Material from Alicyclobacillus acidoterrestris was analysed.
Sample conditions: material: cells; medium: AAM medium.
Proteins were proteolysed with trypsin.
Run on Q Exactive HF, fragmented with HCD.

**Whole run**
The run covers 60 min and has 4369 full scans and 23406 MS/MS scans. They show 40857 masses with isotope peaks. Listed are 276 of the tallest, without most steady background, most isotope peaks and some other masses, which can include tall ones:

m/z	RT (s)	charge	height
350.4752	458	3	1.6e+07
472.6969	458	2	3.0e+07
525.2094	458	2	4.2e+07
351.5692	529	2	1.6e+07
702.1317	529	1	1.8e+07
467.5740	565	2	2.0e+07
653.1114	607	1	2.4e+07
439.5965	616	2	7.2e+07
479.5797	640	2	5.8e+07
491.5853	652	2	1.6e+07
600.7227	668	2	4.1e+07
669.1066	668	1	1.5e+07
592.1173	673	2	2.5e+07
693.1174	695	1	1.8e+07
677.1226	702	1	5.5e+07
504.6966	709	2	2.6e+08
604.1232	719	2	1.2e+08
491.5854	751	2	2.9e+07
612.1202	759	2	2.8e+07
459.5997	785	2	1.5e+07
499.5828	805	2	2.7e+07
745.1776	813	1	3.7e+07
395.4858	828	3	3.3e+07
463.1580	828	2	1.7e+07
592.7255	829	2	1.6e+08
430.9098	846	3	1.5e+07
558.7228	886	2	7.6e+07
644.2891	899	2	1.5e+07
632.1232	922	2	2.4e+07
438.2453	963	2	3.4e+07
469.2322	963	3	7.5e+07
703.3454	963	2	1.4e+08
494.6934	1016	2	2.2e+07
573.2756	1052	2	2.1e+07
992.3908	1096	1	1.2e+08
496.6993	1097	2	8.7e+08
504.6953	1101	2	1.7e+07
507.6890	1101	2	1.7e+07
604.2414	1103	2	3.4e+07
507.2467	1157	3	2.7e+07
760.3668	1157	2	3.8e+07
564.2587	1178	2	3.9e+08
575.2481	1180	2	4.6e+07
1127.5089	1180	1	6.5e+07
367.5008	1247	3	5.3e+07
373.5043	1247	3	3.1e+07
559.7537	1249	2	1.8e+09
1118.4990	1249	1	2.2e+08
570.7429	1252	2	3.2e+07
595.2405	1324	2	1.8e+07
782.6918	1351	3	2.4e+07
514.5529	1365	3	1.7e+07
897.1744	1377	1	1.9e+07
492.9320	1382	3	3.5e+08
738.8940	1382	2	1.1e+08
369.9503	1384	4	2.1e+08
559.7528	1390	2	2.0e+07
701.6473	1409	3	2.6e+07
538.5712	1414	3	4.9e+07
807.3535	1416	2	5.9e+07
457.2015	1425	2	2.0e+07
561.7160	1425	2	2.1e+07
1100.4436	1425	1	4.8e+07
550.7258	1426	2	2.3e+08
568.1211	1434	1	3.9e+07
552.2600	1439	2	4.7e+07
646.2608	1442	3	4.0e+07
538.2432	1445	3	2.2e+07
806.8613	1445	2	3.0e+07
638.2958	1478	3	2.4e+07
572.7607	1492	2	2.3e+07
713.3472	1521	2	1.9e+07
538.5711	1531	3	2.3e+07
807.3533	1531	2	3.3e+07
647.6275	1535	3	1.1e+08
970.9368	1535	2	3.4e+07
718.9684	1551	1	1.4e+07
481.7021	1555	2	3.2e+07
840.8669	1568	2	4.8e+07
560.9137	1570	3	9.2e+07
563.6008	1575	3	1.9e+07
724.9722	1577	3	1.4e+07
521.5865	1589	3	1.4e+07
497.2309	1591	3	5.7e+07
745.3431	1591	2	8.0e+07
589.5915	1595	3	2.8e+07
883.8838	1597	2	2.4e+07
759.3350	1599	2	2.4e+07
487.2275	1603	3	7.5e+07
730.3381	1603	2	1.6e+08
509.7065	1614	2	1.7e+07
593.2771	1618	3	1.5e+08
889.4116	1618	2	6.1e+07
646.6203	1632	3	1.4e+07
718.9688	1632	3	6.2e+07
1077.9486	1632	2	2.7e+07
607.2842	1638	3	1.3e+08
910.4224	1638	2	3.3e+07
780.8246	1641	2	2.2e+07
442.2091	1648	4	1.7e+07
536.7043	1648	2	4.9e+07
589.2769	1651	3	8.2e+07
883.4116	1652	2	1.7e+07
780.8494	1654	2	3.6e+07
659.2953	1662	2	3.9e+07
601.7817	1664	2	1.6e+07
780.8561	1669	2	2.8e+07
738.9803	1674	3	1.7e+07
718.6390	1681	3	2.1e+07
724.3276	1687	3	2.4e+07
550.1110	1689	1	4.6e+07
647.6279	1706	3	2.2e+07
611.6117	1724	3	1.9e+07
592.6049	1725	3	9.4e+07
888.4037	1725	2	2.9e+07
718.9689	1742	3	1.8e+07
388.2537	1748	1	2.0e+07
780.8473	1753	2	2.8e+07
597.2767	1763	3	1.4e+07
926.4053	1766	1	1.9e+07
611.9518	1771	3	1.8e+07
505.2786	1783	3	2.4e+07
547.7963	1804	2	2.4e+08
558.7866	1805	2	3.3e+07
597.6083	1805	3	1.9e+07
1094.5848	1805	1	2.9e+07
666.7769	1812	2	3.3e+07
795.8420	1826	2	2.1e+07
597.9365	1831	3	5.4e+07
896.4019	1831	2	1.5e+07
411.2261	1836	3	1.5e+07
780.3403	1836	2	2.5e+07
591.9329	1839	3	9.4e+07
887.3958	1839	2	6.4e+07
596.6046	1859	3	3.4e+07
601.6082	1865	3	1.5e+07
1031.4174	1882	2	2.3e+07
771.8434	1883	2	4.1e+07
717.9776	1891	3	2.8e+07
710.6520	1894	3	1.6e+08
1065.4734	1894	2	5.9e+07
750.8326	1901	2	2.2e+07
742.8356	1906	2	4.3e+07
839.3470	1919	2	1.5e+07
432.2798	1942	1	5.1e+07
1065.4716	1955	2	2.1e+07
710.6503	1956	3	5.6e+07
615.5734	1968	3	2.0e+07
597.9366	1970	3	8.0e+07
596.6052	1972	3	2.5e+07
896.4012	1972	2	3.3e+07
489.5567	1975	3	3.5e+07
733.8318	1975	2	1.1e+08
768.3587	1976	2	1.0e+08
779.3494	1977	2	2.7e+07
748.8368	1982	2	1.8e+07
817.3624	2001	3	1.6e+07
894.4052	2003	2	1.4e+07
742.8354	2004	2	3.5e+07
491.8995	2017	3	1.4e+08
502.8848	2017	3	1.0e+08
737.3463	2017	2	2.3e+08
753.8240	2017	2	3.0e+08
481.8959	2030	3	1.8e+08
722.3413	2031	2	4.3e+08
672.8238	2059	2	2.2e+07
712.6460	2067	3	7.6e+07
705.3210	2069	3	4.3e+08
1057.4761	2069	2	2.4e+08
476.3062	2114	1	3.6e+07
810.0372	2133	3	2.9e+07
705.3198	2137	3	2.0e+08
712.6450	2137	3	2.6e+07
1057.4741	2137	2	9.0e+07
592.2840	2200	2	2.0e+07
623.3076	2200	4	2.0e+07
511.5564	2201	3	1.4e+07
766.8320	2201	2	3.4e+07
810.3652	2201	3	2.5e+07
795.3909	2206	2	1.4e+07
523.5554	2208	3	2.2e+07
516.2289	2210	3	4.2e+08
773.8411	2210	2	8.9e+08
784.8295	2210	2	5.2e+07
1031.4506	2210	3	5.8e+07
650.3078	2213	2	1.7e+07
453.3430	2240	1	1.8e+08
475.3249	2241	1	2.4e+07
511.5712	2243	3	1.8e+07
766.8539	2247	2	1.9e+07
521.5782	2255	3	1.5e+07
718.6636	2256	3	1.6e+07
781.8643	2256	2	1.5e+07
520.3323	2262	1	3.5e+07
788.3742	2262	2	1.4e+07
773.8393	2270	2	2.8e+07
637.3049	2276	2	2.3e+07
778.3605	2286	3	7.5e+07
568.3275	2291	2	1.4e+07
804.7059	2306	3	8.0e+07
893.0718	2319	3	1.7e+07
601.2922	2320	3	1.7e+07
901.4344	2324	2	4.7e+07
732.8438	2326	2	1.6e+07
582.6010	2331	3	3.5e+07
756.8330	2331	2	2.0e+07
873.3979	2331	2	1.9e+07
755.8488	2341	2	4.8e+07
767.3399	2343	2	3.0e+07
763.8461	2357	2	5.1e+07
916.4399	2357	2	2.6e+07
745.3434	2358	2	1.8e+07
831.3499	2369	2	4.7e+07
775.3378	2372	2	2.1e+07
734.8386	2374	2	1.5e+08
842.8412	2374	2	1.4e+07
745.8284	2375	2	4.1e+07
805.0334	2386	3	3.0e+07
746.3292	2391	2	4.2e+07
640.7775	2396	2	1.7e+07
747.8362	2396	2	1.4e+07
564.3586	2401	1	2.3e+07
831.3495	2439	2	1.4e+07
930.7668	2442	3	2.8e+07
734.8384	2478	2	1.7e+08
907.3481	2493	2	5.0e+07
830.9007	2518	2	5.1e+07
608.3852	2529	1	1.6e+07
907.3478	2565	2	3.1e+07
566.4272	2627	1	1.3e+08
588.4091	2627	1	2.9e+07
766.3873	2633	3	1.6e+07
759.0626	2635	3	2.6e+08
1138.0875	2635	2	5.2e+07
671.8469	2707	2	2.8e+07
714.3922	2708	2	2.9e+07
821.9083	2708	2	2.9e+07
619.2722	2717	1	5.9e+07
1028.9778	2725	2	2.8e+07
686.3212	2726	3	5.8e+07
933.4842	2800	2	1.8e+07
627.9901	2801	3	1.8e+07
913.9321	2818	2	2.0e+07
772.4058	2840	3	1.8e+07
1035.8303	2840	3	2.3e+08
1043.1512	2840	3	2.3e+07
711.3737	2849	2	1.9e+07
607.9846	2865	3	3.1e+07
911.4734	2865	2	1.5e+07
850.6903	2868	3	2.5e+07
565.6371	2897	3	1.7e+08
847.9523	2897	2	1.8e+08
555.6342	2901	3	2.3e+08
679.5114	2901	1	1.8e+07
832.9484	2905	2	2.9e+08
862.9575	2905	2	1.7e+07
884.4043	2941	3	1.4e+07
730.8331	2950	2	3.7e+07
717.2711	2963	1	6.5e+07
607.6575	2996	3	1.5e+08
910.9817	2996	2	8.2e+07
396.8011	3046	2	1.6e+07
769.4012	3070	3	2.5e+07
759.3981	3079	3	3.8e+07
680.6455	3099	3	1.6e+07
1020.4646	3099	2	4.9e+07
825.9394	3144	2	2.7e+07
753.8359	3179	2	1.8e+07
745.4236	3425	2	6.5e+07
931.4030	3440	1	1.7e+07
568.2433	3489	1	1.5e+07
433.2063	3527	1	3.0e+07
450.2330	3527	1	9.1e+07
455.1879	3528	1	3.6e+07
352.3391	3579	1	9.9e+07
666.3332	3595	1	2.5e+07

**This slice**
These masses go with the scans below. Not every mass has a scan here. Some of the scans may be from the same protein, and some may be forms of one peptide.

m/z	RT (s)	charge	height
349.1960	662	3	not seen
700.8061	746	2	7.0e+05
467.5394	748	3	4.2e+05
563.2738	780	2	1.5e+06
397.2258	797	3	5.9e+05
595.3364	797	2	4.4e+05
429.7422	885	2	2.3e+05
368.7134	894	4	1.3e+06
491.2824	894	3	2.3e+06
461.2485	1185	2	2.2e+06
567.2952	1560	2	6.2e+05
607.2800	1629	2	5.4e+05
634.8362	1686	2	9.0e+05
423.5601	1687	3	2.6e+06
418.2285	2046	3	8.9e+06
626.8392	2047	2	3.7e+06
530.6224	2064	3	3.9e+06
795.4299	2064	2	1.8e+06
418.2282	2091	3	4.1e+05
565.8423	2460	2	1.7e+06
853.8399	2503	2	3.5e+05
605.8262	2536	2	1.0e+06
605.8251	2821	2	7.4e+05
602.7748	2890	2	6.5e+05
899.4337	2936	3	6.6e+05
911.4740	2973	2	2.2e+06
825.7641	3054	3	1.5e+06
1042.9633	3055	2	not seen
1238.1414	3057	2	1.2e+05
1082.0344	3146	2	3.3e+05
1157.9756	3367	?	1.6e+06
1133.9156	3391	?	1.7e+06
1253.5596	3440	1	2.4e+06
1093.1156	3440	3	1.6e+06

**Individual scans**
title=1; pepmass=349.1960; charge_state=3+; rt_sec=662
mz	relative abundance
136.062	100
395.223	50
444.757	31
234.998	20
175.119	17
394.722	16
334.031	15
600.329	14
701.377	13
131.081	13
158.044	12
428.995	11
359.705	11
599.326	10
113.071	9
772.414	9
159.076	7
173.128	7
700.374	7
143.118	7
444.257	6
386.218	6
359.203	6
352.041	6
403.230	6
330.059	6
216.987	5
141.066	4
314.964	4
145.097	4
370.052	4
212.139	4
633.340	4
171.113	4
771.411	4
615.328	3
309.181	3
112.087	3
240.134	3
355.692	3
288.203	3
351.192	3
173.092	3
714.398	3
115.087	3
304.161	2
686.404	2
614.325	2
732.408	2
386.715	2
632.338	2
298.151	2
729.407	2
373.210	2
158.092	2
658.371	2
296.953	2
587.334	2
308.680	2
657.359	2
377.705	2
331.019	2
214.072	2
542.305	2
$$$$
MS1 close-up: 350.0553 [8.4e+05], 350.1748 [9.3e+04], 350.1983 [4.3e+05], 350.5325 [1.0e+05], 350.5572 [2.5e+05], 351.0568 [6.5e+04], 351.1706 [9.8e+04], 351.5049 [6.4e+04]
Leading candidate: GTVATGRVER
Confidence: 0.99
Lower-ranked matches: none close
Peak identities: 112.087 is imm(R-NH3); 131.081 is a2; 141.066 is b2-H2O; 158.092 is y1-NH3; 159.076 is b2; 175.119 is y1; 240.134 is b3-H2O; 304.161 is y2; 308.680 is y5^2; 359.203 is y6^2; 373.210 is int(TVAT); 394.722 is y7^2; 403.230 is y3; 444.257 is y8^2; 542.305 is y4-NH3; 599.326 is y5-NH3; 700.374 is y6-NH3; 771.411 is y7-NH3

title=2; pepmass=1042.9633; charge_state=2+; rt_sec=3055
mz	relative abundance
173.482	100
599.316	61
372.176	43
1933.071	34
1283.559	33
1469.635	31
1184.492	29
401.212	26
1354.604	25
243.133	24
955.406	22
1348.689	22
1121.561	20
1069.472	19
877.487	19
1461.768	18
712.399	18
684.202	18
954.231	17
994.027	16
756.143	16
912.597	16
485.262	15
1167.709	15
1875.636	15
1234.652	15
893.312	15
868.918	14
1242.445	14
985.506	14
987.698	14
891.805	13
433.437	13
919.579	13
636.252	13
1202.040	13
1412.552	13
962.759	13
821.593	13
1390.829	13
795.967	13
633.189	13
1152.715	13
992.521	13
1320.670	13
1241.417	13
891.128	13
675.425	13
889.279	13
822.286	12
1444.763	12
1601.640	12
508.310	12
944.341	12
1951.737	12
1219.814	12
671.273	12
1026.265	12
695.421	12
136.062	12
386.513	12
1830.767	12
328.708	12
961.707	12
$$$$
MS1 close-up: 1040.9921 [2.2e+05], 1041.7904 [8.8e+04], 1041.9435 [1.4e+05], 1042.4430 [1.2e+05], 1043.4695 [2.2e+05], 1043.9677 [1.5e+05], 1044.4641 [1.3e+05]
Leading candidate: IEELMDAVDNY(+79.97)IPTPER
Confidence: 0.99
Lower-ranked matches: none close
Peak identities: 243.133 is b2; 372.176 is b3; 401.212 is y3; 485.262 is b4; 599.316 is y5; 712.399 is y6; 1069.472 is y8; 1184.492 is y9; 1283.559 is y10; 1354.604 is y11; 1469.635 is y12

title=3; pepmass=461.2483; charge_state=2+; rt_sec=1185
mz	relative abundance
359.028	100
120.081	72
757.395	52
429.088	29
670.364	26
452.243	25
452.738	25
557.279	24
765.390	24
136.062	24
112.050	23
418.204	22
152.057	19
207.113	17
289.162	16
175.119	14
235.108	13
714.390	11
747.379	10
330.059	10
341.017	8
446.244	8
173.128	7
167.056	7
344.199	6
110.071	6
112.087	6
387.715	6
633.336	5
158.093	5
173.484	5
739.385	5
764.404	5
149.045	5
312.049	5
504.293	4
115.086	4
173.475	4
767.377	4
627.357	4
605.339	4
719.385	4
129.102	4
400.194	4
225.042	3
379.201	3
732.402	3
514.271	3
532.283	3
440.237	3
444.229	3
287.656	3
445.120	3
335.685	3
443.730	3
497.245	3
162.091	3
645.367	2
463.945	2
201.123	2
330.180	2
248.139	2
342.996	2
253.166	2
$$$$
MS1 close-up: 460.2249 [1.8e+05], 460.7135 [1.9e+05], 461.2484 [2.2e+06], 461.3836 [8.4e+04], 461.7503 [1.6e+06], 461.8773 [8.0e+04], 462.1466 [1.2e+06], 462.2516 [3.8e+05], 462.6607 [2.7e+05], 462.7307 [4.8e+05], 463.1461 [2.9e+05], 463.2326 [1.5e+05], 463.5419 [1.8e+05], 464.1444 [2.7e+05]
Leading candidate: FSIREGGR
Confidence: 0.99
Lower-ranked matches: none close
Peak identities: 112.087 is imm(R-NH3); 120.081 is imm(F); 158.093 is y1-NH3; 173.128 is int(SI-CO); 175.119 is y1; 201.123 is int(SI); 207.113 is a2; 235.108 is b2; 287.656 is y5^2; 289.162 is y3; 330.180 is b3-H2O; 335.685 is y6-NH3^2; 344.199 is y6^2; 379.201 is y7-NH3^2; 387.715 is y7^2; 400.194 is y4-H2O; 418.204 is y4; 452.243 is prec-H2O^2; 452.738 is prec-NH3^2; 504.293 is b4; 557.279 is y5-NH3; 605.339 is a5; 633.336 is b5; 670.364 is y6-NH3; 719.385 is a7; 747.379 is b7; 757.395 is y7-NH3

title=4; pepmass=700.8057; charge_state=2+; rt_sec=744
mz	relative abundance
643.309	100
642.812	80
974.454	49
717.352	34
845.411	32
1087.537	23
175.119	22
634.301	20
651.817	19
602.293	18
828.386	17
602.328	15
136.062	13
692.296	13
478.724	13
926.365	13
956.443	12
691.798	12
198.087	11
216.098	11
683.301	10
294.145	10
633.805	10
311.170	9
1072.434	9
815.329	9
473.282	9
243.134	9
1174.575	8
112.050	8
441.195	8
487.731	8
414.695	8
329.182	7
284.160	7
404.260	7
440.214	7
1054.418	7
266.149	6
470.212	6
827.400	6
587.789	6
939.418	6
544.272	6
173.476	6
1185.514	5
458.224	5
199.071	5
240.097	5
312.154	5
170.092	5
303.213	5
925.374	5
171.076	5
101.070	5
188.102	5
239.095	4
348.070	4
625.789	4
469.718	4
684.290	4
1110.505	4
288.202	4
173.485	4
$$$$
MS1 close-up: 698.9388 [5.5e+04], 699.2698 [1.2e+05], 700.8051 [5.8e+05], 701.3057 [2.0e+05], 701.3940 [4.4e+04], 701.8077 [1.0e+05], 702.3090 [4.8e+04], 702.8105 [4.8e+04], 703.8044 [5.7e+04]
Leading candidate: QSIEQDES(+79.97)TKR
Confidence: 0.95
Lower-ranked matches: none close
Peak identities: 101.070 is a1; 175.119 is y1; 188.102 is a2; 198.087 is b2-H2O; 199.071 is b2-NH3; 216.098 is b2; 243.134 is int(IE); 303.213 is y2; 311.170 is b3-H2O; 312.154 is b3-NH3; 329.182 is b3; 404.260 is y3; 440.214 is b4-H2O; 441.195 is b4-NH3; 458.224 is b4; 473.282 is y4-H3PO4; 487.731 is y8-H3PO4^2; 544.272 is y9-H3PO4^2; 587.789 is y10-H3PO4^2; 602.328 is y5-H3PO4; 651.817 is prec-H3PO4^2; 683.301 is b6-H2O; 684.290 is b6-NH3; 691.798 is prec-H2O^2; 692.296 is prec-NH3^2; 717.352 is y6-H3PO4; 815.329 is y6; 845.411 is y7-H3PO4; 925.374 is y7-H2O; 926.365 is y7-NH3; 974.454 is y8-H3PO4; 1054.418 is y8-H2O; 1072.434 is y8; 1087.537 is y9-H3PO4; 1174.575 is y10-H3PO4; 1185.514 is y9

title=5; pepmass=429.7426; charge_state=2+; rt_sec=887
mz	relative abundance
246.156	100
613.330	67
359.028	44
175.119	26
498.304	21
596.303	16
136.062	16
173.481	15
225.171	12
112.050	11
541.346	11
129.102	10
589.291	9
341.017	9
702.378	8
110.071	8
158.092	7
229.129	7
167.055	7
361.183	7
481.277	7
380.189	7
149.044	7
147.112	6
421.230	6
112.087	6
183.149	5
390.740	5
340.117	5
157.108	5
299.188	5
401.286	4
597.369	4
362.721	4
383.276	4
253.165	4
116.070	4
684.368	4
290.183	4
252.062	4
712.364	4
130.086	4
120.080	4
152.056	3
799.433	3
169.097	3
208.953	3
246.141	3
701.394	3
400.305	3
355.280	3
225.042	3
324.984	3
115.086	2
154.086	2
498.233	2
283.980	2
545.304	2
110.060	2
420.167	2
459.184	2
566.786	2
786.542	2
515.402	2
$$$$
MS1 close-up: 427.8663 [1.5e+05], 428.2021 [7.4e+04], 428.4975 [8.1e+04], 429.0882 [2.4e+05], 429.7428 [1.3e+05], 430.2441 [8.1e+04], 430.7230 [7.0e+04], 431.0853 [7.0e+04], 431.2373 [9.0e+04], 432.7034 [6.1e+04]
Leading candidate: RILDDAR
Confidence: 0.99
Lower-ranked matches: none close
Peak identities: 112.087 is imm(R-NH3); 157.108 is y1-H2O; 158.092 is y1-NH3; 175.119 is y1; 229.129 is y2-NH3; 246.156 is y2; 253.165 is b2-NH3; 355.280 is a3; 361.183 is y3; 383.276 is b3; 421.230 is prec-NH3^2; 459.184 is y4-NH3; 481.277 is b4-NH3; 498.304 is b4; 589.291 is y5; 596.303 is b5-NH3; 613.330 is b5; 684.368 is b6; 702.378 is y6

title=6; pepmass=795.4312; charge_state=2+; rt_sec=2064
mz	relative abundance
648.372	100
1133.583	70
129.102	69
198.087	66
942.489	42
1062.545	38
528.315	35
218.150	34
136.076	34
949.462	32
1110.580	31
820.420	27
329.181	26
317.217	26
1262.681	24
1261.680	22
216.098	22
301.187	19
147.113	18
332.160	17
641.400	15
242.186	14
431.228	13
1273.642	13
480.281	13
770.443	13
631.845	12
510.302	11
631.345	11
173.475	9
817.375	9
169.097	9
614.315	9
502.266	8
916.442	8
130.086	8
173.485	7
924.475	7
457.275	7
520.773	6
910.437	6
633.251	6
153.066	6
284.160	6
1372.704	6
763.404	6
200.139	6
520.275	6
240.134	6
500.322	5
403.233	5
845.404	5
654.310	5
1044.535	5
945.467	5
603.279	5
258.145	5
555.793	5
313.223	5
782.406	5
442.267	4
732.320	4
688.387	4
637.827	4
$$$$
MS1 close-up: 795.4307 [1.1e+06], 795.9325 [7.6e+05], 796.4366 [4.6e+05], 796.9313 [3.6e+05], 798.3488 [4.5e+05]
Leading candidate: GSALKALEGDPAYVAK
Confidence: 0.99
Lower-ranked matches: none close
Peak identities: 129.102 is y1-H2O; 130.086 is y1-NH3; 136.076 is imm(Y); 147.113 is y1; 169.097 is int(PA); 198.087 is b3-H2O; 200.139 is y2-H2O; 216.098 is b3; 218.150 is y2; 242.186 is int(LK); 301.187 is a4; 313.223 is int(ALK); 317.217 is y3; 329.181 is b4; 332.160 is int(PAY); 431.228 is int(PAYV); 442.267 is int(KALE); 457.275 is b5; 480.281 is y4; 500.322 is a6; 502.266 is int(PAYVA); 510.302 is b6-H2O; 520.275 is b11^2; 520.773 is b11^2 isotope; 528.315 is b6; 555.793 is b12^2; 631.345 is y12^2; 631.845 is y12^2 isotope; 641.400 is b7; 648.372 is y6; 763.404 is y7; 770.443 is b8; 820.420 is y8; 924.475 is b10-H2O; 942.489 is b10; 949.462 is y9; 1044.535 is y10-H2O; 1062.545 is y10; 1110.580 is b12; 1133.583 is y11; 1261.680 is y12; 1262.681 is y12 isotope; 1273.642 is b13; 1372.704 is b14

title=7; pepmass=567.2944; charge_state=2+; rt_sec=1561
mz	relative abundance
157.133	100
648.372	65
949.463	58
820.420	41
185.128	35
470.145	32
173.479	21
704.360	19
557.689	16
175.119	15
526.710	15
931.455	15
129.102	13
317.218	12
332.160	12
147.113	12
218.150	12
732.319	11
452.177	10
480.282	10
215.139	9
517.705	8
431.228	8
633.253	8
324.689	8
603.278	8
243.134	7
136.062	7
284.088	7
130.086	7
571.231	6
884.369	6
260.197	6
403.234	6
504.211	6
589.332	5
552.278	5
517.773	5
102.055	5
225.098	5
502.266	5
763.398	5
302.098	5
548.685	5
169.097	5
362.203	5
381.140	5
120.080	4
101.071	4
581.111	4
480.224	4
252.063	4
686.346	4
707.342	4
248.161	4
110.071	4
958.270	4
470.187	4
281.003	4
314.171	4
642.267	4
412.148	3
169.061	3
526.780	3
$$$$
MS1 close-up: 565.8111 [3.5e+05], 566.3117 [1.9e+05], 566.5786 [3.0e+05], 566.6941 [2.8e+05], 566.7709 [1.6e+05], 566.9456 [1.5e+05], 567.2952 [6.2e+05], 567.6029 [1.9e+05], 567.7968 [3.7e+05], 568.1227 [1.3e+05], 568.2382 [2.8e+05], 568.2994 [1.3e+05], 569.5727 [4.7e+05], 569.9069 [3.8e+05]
Relative to scan 6, the neutral mass is about 456.27 Da lighter. The peaks in common include scan 6's y1, y2, y3, y4, y6, y7, y8 and y9. Shifted by that mass: that scan's b7 to 185.128 (b2 here), b8 to 314.171 (b3 here).
Leading candidate: ALEGDPAYVAK
Confidence: 0.99
Lower-ranked matches: none close
Peak identities: 102.055 is imm(E); 129.102 is y1-H2O; 130.086 is y1-NH3; 147.113 is y1; 157.133 is a2; 169.097 is int(PA); 185.128 is b2; 215.139 is int(LE-CO); 218.150 is y2; 243.134 is int(LE); 284.088 is int(EGD-H2O); 302.098 is int(EGD); 314.171 is b3; 317.218 is y3; 324.689 is y6^2; 332.160 is int(PAY); 431.228 is int(PAYV); 480.282 is y4; 502.266 is int(PAYVA); 648.372 is y6; 763.398 is y7; 820.420 is y8; 931.455 is y9-H2O; 949.463 is y9

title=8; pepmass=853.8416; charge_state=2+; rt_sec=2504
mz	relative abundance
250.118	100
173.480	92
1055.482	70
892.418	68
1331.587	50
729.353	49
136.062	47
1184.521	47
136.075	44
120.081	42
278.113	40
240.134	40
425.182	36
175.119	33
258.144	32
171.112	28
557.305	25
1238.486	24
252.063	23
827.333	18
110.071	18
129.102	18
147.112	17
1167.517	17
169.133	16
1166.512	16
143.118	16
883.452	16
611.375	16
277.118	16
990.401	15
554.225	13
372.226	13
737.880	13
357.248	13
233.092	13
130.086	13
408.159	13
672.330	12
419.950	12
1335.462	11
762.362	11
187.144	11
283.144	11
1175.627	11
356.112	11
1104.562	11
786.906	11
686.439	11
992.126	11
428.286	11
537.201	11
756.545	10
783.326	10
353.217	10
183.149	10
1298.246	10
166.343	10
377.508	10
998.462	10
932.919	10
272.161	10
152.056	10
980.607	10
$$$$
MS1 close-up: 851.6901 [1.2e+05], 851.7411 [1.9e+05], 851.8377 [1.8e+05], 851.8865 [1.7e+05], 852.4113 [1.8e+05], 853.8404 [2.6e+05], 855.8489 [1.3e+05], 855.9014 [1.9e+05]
Leading candidate: NYFEYYGDGQGVS(+79.97)K
Confidence: 0.99
Lower-ranked matches: none close
Peak identities: 120.081 is imm(F); 129.102 is y1-H2O; 130.086 is y1-NH3; 136.075 is imm(Y); 147.112 is y1; 250.118 is a2; 277.118 is int(FE); 278.113 is b2; 372.226 is y4-H3PO4; 408.159 is b3-NH3; 425.182 is b3; 537.201 is b4-NH3; 554.225 is b4; 557.305 is y6-H3PO4; 672.330 is y7-H3PO4; 729.353 is y8-H3PO4; 827.333 is y8; 892.418 is y9-H3PO4; 990.401 is y9; 1055.482 is y10-H3PO4; 1184.521 is y11-H3PO4; 1331.587 is y12-H3PO4

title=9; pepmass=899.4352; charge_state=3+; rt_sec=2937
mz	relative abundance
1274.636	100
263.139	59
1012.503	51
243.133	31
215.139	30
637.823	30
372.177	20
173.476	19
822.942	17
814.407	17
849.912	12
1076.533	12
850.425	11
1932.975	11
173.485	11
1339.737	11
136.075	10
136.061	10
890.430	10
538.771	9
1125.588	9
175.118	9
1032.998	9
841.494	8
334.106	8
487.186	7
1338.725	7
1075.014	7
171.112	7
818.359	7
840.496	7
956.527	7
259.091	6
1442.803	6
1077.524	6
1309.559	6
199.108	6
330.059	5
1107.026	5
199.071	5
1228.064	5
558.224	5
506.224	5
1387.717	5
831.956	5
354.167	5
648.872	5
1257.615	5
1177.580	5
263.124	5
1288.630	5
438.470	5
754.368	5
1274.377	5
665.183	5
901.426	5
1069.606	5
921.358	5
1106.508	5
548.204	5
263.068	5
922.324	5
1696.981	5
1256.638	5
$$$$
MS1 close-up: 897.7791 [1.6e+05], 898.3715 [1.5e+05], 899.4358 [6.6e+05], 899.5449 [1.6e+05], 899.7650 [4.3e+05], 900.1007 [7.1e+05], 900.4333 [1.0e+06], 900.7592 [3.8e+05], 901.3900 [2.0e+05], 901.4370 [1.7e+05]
Leading candidate: IEELM(+15.99)DAVDNYIPTPERDTSKPF
Confidence: 0.99
Lower-ranked matches: none close
Peak identities: 136.075 is imm(Y); 171.112 is int(AV); 199.108 is int(PT); 215.139 is a2; 243.133 is b2; 259.091 is int(EE); 263.068 is int(M(+15.99)D); 263.139 is y2; 334.106 is int(M(+15.99)DA); 354.167 is b3-H2O; 372.177 is b3; 506.224 is int(DNYI); 538.771 is y9^2; 637.823 is y11^2; 818.359 is b7; 890.430 is y15^2; 1032.998 is y18^2; 1076.533 is y9; 1106.508 is y19^2; 1177.580 is y10; 1257.615 is y11-NH3; 1274.636 is y11; 1309.559 is b11; 1387.717 is y12

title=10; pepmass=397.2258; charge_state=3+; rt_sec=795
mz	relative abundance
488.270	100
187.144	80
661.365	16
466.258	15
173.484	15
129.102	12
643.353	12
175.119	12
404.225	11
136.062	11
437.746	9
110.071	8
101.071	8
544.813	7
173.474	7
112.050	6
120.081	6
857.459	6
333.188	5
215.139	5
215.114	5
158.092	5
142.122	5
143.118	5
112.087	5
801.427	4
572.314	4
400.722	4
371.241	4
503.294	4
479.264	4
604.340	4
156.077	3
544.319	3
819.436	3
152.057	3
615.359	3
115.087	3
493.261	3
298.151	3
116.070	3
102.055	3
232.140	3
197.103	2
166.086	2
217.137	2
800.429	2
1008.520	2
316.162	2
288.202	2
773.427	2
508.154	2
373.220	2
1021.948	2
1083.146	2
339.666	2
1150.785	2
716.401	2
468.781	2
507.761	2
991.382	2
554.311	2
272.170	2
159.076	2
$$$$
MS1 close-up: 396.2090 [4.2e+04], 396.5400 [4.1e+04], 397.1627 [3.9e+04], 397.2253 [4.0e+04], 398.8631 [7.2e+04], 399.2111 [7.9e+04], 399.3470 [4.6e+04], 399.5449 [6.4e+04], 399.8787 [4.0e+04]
Leading candidate: TITGRGTVATGR
Confidence: 0.99
Lower-ranked matches: none close
Peak identities: 112.087 is imm(R-NH3); 158.092 is y1-NH3; 159.076 is int(TG); 175.119 is y1; 187.144 is a2; 215.114 is y2-NH3; 215.139 is b2; 232.140 is y2; 316.162 is y3-NH3; 333.188 is y3; 400.722 is y8-NH3^2; 404.225 is y4; 437.746 is y9^2; 479.264 is y10-H2O^2; 488.270 is y10^2; 503.294 is y5; 544.813 is y11^2; 604.340 is y6; 643.353 is y7-H2O; 661.365 is y7; 800.429 is y8-NH3; 857.459 is y9-NH3

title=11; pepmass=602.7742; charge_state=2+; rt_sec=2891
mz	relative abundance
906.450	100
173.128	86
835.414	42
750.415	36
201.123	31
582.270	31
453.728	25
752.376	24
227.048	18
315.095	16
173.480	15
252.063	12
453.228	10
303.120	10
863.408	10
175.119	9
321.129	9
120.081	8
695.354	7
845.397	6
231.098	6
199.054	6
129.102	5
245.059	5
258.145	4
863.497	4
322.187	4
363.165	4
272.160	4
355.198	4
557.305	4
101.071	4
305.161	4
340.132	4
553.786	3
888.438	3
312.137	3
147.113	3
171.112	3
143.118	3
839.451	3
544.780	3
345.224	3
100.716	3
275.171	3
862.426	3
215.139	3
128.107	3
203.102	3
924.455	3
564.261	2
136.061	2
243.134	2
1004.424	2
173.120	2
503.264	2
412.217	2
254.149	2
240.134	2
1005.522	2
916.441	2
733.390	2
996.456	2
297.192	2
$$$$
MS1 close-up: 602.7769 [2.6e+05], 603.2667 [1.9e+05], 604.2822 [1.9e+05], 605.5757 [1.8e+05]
Leading candidate: TVAT(+79.97)GIEMFR
Confidence: 0.99
Lower-ranked matches: none close
Peak identities: 120.081 is imm(F); 143.118 is int(VA-CO); 171.112 is int(VA); 173.128 is a2; 175.119 is y1; 201.123 is b2; 215.139 is int(IE-CO); 243.134 is int(IE); 254.149 is b3-H2O; 272.160 is b3; 305.161 is y2-NH3; 322.187 is y2; 355.198 is b4-H3PO4; 412.217 is b5-H3PO4; 453.228 is y3; 453.728 is y8-H3PO4^2; 503.264 is y9-H3PO4^2; 553.786 is prec-H3PO4^2; 564.261 is y4-H2O; 582.270 is y4; 695.354 is y5; 752.376 is y6; 835.414 is y7-H3PO4; 906.450 is y8-H3PO4; 1004.424 is y8; 1005.522 is y9-H3PO4

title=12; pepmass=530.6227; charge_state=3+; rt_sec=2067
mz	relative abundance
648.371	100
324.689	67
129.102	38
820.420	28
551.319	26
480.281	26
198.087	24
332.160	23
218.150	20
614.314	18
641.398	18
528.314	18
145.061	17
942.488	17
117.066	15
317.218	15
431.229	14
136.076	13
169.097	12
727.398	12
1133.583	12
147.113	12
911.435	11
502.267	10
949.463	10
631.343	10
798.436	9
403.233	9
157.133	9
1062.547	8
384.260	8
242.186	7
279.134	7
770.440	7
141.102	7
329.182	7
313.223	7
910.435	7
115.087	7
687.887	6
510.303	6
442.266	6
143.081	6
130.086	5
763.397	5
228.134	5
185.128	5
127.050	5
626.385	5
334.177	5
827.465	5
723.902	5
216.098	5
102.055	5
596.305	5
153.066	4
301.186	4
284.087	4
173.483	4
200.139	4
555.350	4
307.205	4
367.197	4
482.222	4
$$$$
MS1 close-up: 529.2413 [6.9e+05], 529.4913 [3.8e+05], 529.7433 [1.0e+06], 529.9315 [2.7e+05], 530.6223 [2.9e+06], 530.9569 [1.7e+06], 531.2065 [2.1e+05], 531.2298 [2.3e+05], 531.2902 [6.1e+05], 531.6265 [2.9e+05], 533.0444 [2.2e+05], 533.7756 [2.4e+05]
Same neutral mass as scan 6, in a different charge state and at about the same time. Recurring here: that scan's y4, y6, y7, y8, y9, y10, y11 and y12^2.
Leading candidate: GSALKALEGDPAYVAK
Confidence: 0.99
Lower-ranked matches: none close
Peak identities: 102.055 is imm(E); 117.066 is a2; 127.050 is b2-H2O; 129.102 is y1-H2O; 130.086 is y1-NH3; 136.076 is imm(Y); 141.102 is int(PA-CO); 145.061 is b2; 147.113 is y1; 157.133 is int(AL-CO); 169.097 is int(PA); 185.128 is int(AL); 198.087 is b3-H2O; 200.139 is y2-H2O; 216.098 is b3; 218.150 is y2; 242.186 is int(LK); 301.186 is a4; 313.223 is int(ALK); 317.218 is y3; 324.689 is y6^2; 329.182 is b4; 332.160 is int(PAY); 334.177 is int(AYV); 384.260 is int(ALKA); 431.229 is int(PAYV); 442.266 is int(KALE); 480.281 is y4; 502.267 is int(PAYVA); 510.303 is b6-H2O; 528.314 is b6; 551.319 is y5; 631.343 is y12^2; 641.398 is b7; 648.371 is y6; 687.887 is y13^2; 763.397 is y7; 770.440 is b8; 820.420 is y8; 827.465 is b9; 942.488 is b10; 949.463 is y9; 1062.547 is y10; 1133.583 is y11

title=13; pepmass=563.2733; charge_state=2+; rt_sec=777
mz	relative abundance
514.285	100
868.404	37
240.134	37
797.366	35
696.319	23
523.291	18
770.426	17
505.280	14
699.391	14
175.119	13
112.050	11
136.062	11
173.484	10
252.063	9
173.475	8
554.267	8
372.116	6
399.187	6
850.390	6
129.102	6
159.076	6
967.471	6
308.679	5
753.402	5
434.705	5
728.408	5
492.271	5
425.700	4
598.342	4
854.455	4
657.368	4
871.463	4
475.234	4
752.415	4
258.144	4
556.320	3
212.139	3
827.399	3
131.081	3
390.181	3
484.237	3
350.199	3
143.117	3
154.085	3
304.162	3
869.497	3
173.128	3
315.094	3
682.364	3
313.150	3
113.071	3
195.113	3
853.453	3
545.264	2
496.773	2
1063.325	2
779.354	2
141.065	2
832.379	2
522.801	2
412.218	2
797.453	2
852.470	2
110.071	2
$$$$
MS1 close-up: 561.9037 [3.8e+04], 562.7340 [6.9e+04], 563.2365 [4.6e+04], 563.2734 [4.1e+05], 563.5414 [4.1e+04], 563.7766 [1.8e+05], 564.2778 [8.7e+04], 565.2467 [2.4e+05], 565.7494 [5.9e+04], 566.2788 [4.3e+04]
Relative to scan 1, this peptide measures about 79.97 Da heavier. Shared peaks include that scan's b2, y1, y2 and y5^2. Moved by the same mass, divided by the ion's charge: that scan's y6^2 to 399.187, y7^2 to 434.705, y8^2 to 484.237.
Leading candidate: GTVAT(+79.97)GRVER
Confidence: 0.99
Lower-ranked matches: none close
Peak identities: 131.081 is a2; 141.065 is b2-H2O; 159.076 is b2; 175.119 is y1; 240.134 is b3-H2O; 258.144 is b3; 304.162 is y2; 308.679 is y5^2; 350.199 is y6-H3PO4^2; 390.181 is y6-H2O^2; 399.187 is y6^2; 412.218 is b5-H3PO4; 425.700 is y7-H2O^2; 434.705 is y7^2; 475.234 is y8-H2O^2; 484.237 is y8^2; 514.285 is prec-H3PO4^2; 554.267 is prec-H2O^2; 598.342 is y5-H2O; 699.391 is y6-H3PO4; 770.426 is y7-H3PO4; 779.354 is y6-H2O; 797.366 is y6; 850.390 is y7-H2O; 853.453 is b9-H3PO4; 868.404 is y7; 869.497 is y8-H3PO4; 967.471 is y8

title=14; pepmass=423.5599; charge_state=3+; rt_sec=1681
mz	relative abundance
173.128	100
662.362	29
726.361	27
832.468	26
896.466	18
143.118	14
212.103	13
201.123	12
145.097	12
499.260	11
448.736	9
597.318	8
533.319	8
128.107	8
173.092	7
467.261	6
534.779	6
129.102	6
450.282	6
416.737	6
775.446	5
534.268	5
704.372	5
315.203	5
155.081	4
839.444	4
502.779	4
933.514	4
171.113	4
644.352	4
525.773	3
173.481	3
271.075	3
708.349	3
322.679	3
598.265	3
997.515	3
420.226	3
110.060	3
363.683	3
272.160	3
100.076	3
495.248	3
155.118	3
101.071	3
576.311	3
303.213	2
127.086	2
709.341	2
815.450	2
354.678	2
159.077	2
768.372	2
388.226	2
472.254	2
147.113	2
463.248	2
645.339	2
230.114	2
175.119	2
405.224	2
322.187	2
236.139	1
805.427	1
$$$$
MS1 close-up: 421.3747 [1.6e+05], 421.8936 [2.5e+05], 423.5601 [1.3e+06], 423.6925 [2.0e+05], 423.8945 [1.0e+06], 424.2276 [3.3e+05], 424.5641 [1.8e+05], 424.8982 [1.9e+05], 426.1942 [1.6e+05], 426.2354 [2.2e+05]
Leading candidate: TVATGIEM(+15.99)FRK
Confidence: 0.99
Lower-ranked matches: none close
Peak identities: 129.102 is y1-H2O; 143.118 is int(VA-CO); 145.097 is int(AT-CO); 147.113 is y1; 155.081 is int(AT-H2O); 159.077 is int(TG); 171.113 is int(VA); 173.092 is int(AT); 173.128 is a2; 201.123 is b2; 212.103 is int(ATG-H2O); 230.114 is int(ATG); 272.160 is b3; 303.213 is y2; 354.678 is y5-H2O^2; 363.683 is y5^2; 388.226 is y6-CH4SO^2; 416.737 is y7-CH4SO^2; 420.226 is y6^2; 448.736 is y7^2; 450.282 is y3; 467.261 is y8-CH4SO^2; 499.260 is y8^2; 502.779 is y9-CH4SO^2; 525.773 is y9-H2O^2; 533.319 is y4-CH4SO; 534.779 is y9^2; 597.318 is y4; 662.362 is y5-CH4SO; 708.349 is y5-H2O; 709.341 is y5-NH3; 726.361 is y5; 775.446 is y6-CH4SO; 832.468 is y7-CH4SO; 839.444 is y6; 896.466 is y7; 933.514 is y8-CH4SO; 997.515 is y8

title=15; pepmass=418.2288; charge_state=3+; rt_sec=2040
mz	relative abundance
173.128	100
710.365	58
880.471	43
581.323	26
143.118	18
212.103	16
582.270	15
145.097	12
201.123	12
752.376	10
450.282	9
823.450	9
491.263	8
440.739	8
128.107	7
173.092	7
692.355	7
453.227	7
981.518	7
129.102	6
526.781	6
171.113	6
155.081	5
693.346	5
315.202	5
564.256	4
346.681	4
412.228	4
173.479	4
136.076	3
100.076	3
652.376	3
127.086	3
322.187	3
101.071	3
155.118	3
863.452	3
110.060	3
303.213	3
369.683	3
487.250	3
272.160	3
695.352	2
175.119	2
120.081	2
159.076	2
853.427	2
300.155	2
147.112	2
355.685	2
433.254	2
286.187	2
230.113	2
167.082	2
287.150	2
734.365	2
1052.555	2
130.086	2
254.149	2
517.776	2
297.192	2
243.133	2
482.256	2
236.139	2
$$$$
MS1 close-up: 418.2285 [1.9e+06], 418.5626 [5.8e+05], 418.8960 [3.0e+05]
Against scan 14, the neutral mass is about 15.99 Da lighter. Shared peaks include that scan's b2, b3, y1, y2 and y3. Shifted by that mass, divided by the ion's charge: scan 14's y4 to 581.323, y5 to 710.365, y5^2 to 355.685, y6 to 823.450, y6^2 to 412.228.
Leading candidate: TVATGIEMFRK
Confidence: 0.99
Lower-ranked matches: none close
Peak identities: 120.081 is imm(F); 129.102 is y1-H2O; 130.086 is y1-NH3; 143.118 is int(VA-CO); 145.097 is int(AT-CO); 147.112 is y1; 155.081 is int(AT-H2O); 159.076 is int(TG); 171.113 is int(VA); 173.092 is int(AT); 173.128 is a2; 201.123 is b2; 212.103 is int(ATG-H2O); 230.113 is int(ATG); 243.133 is int(IE); 254.149 is b3-H2O; 272.160 is b3; 286.187 is y2-NH3; 300.155 is int(GIE); 303.213 is y2; 346.681 is y5-H2O^2; 355.685 is y5^2; 412.228 is y6^2; 433.254 is y3-NH3; 440.739 is y7^2; 450.282 is y3; 482.256 is y8-H2O^2; 491.263 is y8^2; 517.776 is y9-H2O^2; 526.781 is y9^2; 564.256 is int(EMFR); 581.323 is y4; 692.355 is y5-H2O; 710.365 is y5; 823.450 is y6; 863.452 is y7-NH3; 880.471 is y7; 981.518 is y8; 1052.555 is y9

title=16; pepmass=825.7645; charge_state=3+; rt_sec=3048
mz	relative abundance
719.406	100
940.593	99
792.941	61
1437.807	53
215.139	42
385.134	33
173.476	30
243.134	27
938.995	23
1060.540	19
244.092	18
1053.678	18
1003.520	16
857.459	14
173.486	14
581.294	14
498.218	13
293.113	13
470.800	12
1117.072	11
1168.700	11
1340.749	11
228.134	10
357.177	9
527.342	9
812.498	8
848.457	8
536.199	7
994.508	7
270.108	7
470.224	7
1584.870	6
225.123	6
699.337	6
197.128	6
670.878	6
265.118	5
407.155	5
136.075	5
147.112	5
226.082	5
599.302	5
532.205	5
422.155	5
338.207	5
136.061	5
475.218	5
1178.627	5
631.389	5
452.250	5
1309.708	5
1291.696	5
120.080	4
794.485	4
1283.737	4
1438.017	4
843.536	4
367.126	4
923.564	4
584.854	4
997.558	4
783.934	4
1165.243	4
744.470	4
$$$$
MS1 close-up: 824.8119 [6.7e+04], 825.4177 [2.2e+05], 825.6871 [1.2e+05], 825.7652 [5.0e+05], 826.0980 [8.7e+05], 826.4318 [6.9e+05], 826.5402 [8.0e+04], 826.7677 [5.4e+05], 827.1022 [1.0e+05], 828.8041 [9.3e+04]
Leading candidate: ELLNEYEFPGDDIPVIRGSALK
Confidence: 0.99
Lower-ranked matches: none close
Peak identities: 120.080 is imm(F); 136.075 is imm(Y); 147.112 is y1; 197.128 is int(PV); 215.139 is a2; 225.123 is b2-H2O; 226.082 is int(NE-H2O); 228.134 is int(LN); 243.134 is b2; 244.092 is int(NE); 265.118 is int(EY-CO); 270.108 is int(PGD); 293.113 is int(EY); 338.207 is b3-H2O; 357.177 is int(LNE); 385.134 is int(PGDD); 407.155 is int(NEY); 422.155 is int(EYE); 452.250 is b4-H2O; 470.800 is y9^2; 498.218 is int(PGDDI); 527.342 is y10^2; 536.199 is int(NEYE); 581.294 is b5-H2O; 584.854 is y11^2; 599.302 is b5; 631.389 is y6; 670.878 is y13^2; 719.406 is y14^2; 744.470 is y7; 783.934 is y15-H2O^2; 792.941 is y15^2; 843.536 is y8; 848.457 is y16-H2O^2; 857.459 is y16^2; 923.564 is y9-NH3; 938.995 is y17^2; 940.593 is y9; 994.508 is y18-H2O^2; 1003.520 is y18^2; 1053.678 is y10; 1060.540 is y19^2; 1117.072 is y20^2; 1168.700 is y11; 1283.737 is y12; 1340.749 is y13; 1437.807 is y14; 1584.870 is y15

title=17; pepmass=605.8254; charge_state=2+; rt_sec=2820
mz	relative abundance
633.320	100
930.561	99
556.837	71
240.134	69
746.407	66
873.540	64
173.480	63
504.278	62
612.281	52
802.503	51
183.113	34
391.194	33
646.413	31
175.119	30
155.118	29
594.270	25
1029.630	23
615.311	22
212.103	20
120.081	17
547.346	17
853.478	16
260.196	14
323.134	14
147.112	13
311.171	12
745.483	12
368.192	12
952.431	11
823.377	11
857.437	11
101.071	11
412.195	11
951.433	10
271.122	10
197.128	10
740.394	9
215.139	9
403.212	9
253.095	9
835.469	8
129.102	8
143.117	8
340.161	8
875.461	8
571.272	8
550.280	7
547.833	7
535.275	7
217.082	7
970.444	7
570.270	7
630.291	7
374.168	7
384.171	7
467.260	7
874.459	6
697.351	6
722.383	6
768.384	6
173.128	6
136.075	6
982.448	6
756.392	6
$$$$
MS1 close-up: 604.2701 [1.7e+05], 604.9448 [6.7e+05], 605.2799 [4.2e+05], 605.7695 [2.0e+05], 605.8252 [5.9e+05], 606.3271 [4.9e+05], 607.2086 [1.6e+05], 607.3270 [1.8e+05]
Leading candidate: T(+79.97)VGAGVVSSIIK
Confidence: 0.99
Lower-ranked matches: none close
Peak identities: 129.102 is y1-H2O; 147.112 is y1; 183.113 is b2-H3PO4; 240.134 is b3-H3PO4; 253.095 is a2; 260.196 is y2; 311.171 is b4-H3PO4; 368.192 is b5-H3PO4; 467.260 is b6-H3PO4; 547.346 is y5; 556.837 is prec-H3PO4^2; 646.413 is y6; 740.394 is b9-H3PO4; 745.483 is y7; 802.503 is y8; 853.478 is b10-H3PO4; 873.540 is y9; 930.561 is y10; 1029.630 is y11

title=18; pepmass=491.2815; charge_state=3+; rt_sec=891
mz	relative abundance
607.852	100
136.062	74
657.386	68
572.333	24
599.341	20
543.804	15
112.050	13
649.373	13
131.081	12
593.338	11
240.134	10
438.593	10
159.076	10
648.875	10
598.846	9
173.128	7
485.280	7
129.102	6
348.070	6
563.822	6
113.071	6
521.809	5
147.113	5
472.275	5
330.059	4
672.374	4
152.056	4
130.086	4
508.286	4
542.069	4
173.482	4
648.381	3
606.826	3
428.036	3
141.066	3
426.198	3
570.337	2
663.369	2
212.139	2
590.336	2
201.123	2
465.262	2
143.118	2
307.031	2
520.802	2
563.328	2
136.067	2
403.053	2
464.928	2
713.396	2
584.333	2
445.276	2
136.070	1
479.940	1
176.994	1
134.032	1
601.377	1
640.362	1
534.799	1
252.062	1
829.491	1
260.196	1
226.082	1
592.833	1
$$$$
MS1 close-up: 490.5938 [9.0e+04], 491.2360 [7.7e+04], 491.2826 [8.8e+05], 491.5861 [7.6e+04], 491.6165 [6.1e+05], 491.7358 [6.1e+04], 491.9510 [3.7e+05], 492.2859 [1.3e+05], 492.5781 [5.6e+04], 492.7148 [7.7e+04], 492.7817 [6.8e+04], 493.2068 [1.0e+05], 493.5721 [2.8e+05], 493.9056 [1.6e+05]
Against scan 1, the neutral mass is about 426.26 Da heavier. Shared peaks include that scan's b2. Shifted by that mass, divided by the ion's charge: scan 1's y1 to 601.377 (y5 here), y3 to 829.491 (y7 here), y5^2 to 521.809 (y9^2 here), y6^2 to 572.333 (y10^2 here), y7^2 to 607.852 (y11^2 here).
Leading candidate: GTVATGRVERGQLK
Confidence: 0.99
Lower-ranked matches: none close
Peak identities: 129.102 is y1-H2O; 130.086 is y1-NH3; 131.081 is a2; 141.066 is b2-H2O; 147.113 is y1; 159.076 is b2; 173.128 is int(TV-CO); 201.123 is int(TV); 240.134 is b3-H2O; 260.196 is y2; 438.593 is y12^3; 445.276 is y4; 472.275 is y13^3; 485.280 is prec-H2O^3; 521.809 is y9^2; 563.328 is y10-H2O^2; 563.822 is y10-NH3^2; 572.333 is y10^2; 598.846 is y11-H2O^2; 599.341 is y11-NH3^2; 601.377 is y5; 606.826 is b12^2; 607.852 is y11^2; 648.381 is y12-H2O^2; 648.875 is y12-NH3^2; 649.373 is y12-NH3^2 isotope; 657.386 is y12^2; 663.369 is b13^2; 713.396 is y6-NH3; 829.491 is y7

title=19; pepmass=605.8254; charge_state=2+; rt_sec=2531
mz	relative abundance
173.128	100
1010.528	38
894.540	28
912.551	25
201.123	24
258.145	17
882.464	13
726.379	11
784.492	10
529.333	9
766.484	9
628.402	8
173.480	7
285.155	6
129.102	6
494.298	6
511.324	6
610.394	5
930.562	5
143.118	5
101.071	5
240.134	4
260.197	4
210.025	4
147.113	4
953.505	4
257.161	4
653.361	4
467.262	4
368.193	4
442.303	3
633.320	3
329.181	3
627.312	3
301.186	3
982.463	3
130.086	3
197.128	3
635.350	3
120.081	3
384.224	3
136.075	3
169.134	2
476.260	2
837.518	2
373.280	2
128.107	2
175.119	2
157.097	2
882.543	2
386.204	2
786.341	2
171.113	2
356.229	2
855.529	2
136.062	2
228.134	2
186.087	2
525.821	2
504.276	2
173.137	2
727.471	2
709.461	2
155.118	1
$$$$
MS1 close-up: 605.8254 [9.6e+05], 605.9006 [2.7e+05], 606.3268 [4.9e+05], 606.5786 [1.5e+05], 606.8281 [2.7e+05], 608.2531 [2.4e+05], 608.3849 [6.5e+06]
Leading candidate: TVGAGVVSS(+79.97)IIK
Confidence: 0.55
Lower-ranked matches: TVGAGVVS(+79.97)SIIK 0.40
The site of the modification is ambiguous.
Peak identities under the best match: 129.102 is y1-H2O; 130.086 is y1-NH3; 147.113 is y1; 157.097 is int(VG); 173.128 is a2; 186.087 is int(GAG); 201.123 is b2; 228.134 is int(VGA); 240.134 is b3-H2O; 258.145 is b3; 260.197 is y2; 285.155 is int(VGAG); 301.186 is a4; 329.181 is b4; 368.193 is b5-H2O; 373.280 is y3; 386.204 is b5; 442.303 is y4-H3PO4; 467.262 is b6-H2O; 529.333 is y5-H3PO4; 627.312 is y5; 628.402 is y6-H3PO4; 653.361 is b8-H2O; 726.379 is y6; 727.471 is y7-H3PO4; 784.492 is y8-H3PO4; 855.529 is y9-H3PO4; 882.464 is y8; 912.551 is y10-H3PO4; 953.505 is y9; 1010.528 is y10

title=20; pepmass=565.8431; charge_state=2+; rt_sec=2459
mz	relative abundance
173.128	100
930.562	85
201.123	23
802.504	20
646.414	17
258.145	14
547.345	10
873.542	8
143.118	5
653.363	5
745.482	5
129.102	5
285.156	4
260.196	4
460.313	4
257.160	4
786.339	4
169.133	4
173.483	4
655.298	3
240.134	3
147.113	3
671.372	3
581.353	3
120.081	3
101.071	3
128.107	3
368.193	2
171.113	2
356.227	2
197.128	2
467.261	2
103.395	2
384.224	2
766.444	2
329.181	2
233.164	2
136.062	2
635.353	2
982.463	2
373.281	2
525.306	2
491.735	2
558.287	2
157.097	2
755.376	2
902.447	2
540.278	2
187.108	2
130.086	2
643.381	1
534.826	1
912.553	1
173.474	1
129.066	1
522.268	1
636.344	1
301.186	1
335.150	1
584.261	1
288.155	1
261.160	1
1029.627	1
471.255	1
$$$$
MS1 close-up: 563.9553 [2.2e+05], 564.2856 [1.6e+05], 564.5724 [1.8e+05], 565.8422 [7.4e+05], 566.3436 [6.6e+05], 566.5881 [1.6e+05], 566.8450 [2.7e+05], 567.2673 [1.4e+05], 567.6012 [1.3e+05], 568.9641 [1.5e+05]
Relative to scan 17, the neutral mass is about 79.96 Da lighter. The peaks in common include scan 17's y2, y5, y6, y7, y8, y9, y10 and y11.
Leading candidate: TVGAGVVSSIIK
Confidence: 0.99
Lower-ranked matches: none close
Peak identities: 101.071 is int(GA-CO); 129.066 is int(GA); 129.102 is y1-H2O; 130.086 is y1-NH3; 147.113 is y1; 157.097 is int(VG); 173.128 is a2; 187.108 is int(VS); 201.123 is b2; 240.134 is b3-H2O; 258.145 is b3; 260.196 is y2; 285.156 is int(VGAG); 288.155 is int(SSI); 301.186 is a4; 329.181 is b4; 368.193 is b5-H2O; 373.281 is y3; 460.313 is y4; 467.261 is b6-H2O; 547.345 is y5; 643.381 is a8; 646.414 is y6; 653.363 is b8-H2O; 671.372 is b8; 745.482 is y7; 802.504 is y8; 873.542 is y9; 912.553 is y10-H2O; 930.562 is y10; 1029.627 is y11

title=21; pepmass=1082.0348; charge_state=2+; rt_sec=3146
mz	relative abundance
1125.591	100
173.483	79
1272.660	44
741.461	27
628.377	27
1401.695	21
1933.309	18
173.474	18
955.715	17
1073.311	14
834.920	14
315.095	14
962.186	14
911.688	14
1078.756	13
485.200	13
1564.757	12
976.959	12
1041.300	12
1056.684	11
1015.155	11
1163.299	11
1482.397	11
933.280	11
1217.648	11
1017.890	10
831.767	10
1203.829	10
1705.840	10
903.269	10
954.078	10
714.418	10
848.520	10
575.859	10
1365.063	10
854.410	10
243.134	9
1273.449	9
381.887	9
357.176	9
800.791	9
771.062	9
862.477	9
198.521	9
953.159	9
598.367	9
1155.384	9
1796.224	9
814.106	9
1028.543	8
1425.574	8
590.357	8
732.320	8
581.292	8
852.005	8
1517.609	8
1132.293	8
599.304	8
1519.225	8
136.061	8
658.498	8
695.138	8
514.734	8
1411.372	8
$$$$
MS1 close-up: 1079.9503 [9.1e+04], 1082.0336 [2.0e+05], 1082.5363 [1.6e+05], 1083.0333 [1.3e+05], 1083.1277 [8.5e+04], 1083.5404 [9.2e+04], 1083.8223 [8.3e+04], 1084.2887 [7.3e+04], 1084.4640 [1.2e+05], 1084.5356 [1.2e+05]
Relative to scan 16, this peptide measures about 312.22 Da lighter. Shared peaks include scan 16's b2 and b5. Moved by the same mass: scan 16's y9 to 628.377 (y6 here), y10 to 741.461 (y7 here), y13 to 1028.543 (y10 here), y14 to 1125.591 (y11 here), y15 to 1272.660 (y12 here).
Leading candidate: ELLNEYEFPGDDIPVIRGS
Confidence: 0.90
Lower-ranked matches: none close
Peak identities: 243.134 is b2; 357.176 is int(LNE); 581.292 is b5-H2O; 599.304 is b5; 628.377 is y6; 741.461 is y7; 1028.543 is y10; 1125.591 is y11; 1272.660 is y12; 1401.695 is y13; 1564.757 is y14

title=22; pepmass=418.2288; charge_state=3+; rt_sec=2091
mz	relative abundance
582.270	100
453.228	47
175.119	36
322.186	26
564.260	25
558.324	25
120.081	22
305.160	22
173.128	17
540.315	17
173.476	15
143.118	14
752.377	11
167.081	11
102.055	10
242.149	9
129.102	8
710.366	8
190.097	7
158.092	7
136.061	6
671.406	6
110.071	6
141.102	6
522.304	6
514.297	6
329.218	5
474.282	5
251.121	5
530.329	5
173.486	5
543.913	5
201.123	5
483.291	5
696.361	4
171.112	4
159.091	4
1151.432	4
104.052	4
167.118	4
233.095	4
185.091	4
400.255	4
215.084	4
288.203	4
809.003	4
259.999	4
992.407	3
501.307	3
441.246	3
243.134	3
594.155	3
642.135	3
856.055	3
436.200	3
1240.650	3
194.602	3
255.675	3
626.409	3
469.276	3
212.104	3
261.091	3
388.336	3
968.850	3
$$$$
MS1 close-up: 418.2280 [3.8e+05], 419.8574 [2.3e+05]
Relative to scan 11, the neutral mass is about 48.13 Da heavier. The peaks in common include that scan's y1, y2, y3, y4 and y6.
Leading candidate: KTVATGIEMFR
Confidence: 0.99
Lower-ranked matches: none close
Peak identities: 102.055 is imm(E); 104.052 is imm(M); 120.081 is imm(F); 143.118 is int(VA-CO); 158.092 is y1-NH3; 171.112 is int(VA); 173.128 is int(TV-CO); 175.119 is y1; 201.123 is int(TV); 233.095 is int(EM-CO); 242.149 is b5-H2O^2; 243.134 is int(IE); 261.091 is int(EM); 305.160 is y2-NH3; 322.186 is y2; 329.218 is b3; 400.255 is b4; 436.200 is y3-NH3; 453.228 is y3; 483.291 is b5-H2O; 501.307 is b5; 530.329 is a6; 540.315 is b6-H2O; 558.324 is b6; 564.260 is y4-H2O; 582.270 is y4; 671.406 is b7; 752.377 is y6

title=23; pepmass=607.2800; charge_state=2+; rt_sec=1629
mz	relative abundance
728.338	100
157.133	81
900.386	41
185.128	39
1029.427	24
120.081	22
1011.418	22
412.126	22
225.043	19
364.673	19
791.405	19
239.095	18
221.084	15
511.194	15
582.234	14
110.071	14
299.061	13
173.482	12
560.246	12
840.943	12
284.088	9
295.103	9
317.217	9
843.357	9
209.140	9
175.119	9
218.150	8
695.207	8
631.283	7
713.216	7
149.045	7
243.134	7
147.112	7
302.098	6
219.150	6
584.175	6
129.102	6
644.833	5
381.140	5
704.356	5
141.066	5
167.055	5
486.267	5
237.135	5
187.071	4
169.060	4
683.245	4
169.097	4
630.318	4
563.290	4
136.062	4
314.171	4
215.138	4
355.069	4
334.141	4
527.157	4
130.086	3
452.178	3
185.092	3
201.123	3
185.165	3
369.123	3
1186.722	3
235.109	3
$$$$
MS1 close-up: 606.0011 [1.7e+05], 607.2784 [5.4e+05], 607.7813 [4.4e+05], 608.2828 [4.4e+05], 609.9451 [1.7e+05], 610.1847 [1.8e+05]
Against scan 7, this peptide measures about 79.97 Da heavier. Recurring here: that scan's b2, b3, y1, y2 and y3. Moved by the same mass, divided by the ion's charge: that scan's y4 to 560.246, y6 to 728.338, y6^2 to 364.673, y7 to 843.357, y8 to 900.386.
Leading candidate: ALEGDPAY(+79.97)VAK
Confidence: 0.99
Lower-ranked matches: none close
Peak identities: 129.102 is y1-H2O; 130.086 is y1-NH3; 147.112 is y1; 157.133 is a2; 169.060 is int(EG-H2O); 169.097 is int(PA); 185.128 is b2; 187.071 is int(EG); 201.123 is y2-NH3; 215.138 is int(LE-CO); 218.150 is y2; 243.134 is int(LE); 284.088 is int(EGD-H2O); 302.098 is int(EGD); 314.171 is b3; 317.217 is y3; 364.673 is y6^2; 412.126 is int(PAY(+79.97)); 511.194 is int(PAY(+79.97)V); 560.246 is y4; 582.234 is int(PAY(+79.97)VA); 631.283 is y5; 728.338 is y6; 843.357 is y7; 900.386 is y8; 1011.418 is y9-H2O; 1029.427 is y9

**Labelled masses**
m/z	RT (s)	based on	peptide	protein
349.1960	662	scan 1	GTVATGRVER	tuf
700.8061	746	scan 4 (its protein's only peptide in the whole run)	QSIEQDES(+79.97)TKR	YlbF family regulator (T0C4L8) (rests on one peptide)
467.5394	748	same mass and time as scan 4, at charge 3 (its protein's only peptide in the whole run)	QSIEQDES(+79.97)TKR	YlbF family regulator (T0C4L8) (rests on one peptide)
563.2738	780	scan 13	GTVAT(+79.97)GRVER	tuf
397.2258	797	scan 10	TITGRGTVATGR	tuf
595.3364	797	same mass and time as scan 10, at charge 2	TITGRGTVATGR	tuf
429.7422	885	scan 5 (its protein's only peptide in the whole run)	RILDDAR	panB (rests on one peptide)
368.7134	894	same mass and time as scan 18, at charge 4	GTVATGRVERGQLK	tuf
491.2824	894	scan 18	GTVATGRVERGQLK	tuf
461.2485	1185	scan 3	FSIREGGR	tuf
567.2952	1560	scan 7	ALEGDPAYVAK	tuf
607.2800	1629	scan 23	ALEGDPAY(+79.97)VAK	tuf
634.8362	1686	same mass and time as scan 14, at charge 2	TVATGIEM(+15.99)FRK	tuf
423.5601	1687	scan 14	TVATGIEM(+15.99)FRK	tuf
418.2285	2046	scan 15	TVATGIEMFRK	tuf
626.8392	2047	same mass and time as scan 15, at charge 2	TVATGIEMFRK	tuf
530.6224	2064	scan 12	GSALKALEGDPAYVAK	tuf
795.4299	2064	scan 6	GSALKALEGDPAYVAK	tuf
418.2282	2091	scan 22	KTVATGIEMFR	tuf
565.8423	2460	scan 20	TVGAGVVSSIIK	tuf
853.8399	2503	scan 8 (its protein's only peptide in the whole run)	NYFEYYGDGQGVS(+79.97)K	6-carboxy-5,6,7,8-tetrahydropterin synthase (T0BVT2) (rests on one peptide)
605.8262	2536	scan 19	TVGAGVVSS(+79.97)IIK (site uncertain)	tuf
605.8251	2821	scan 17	T(+79.97)VGAGVVSSIIK	tuf
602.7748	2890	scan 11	TVAT(+79.97)GIEMFR	tuf
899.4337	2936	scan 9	IEELM(+15.99)DAVDNYIPTPERDTSKPF	tuf
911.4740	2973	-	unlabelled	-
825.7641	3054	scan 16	ELLNEYEFPGDDIPVIRGSALK	tuf
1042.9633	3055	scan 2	IEELMDAVDNY(+79.97)IPTPER	tuf
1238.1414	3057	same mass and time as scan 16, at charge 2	ELLNEYEFPGDDIPVIRGSALK	tuf
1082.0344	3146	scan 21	ELLNEYEFPGDDIPVIRGS	tuf
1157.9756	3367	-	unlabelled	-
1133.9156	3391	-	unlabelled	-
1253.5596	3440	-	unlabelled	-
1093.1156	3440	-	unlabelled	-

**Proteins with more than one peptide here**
- Scans 1, 2, 3, 6, 7, 9, 10, 11, 12, 13, 14, 15, 16, 17, 18, 19, 20, 21, 22 and 23: 14 peptides of Elongation factor Tu (tuf, T0D867). These scans cover residues 156-211, 220-238, 254-265 and 376-395 of its 395 residues.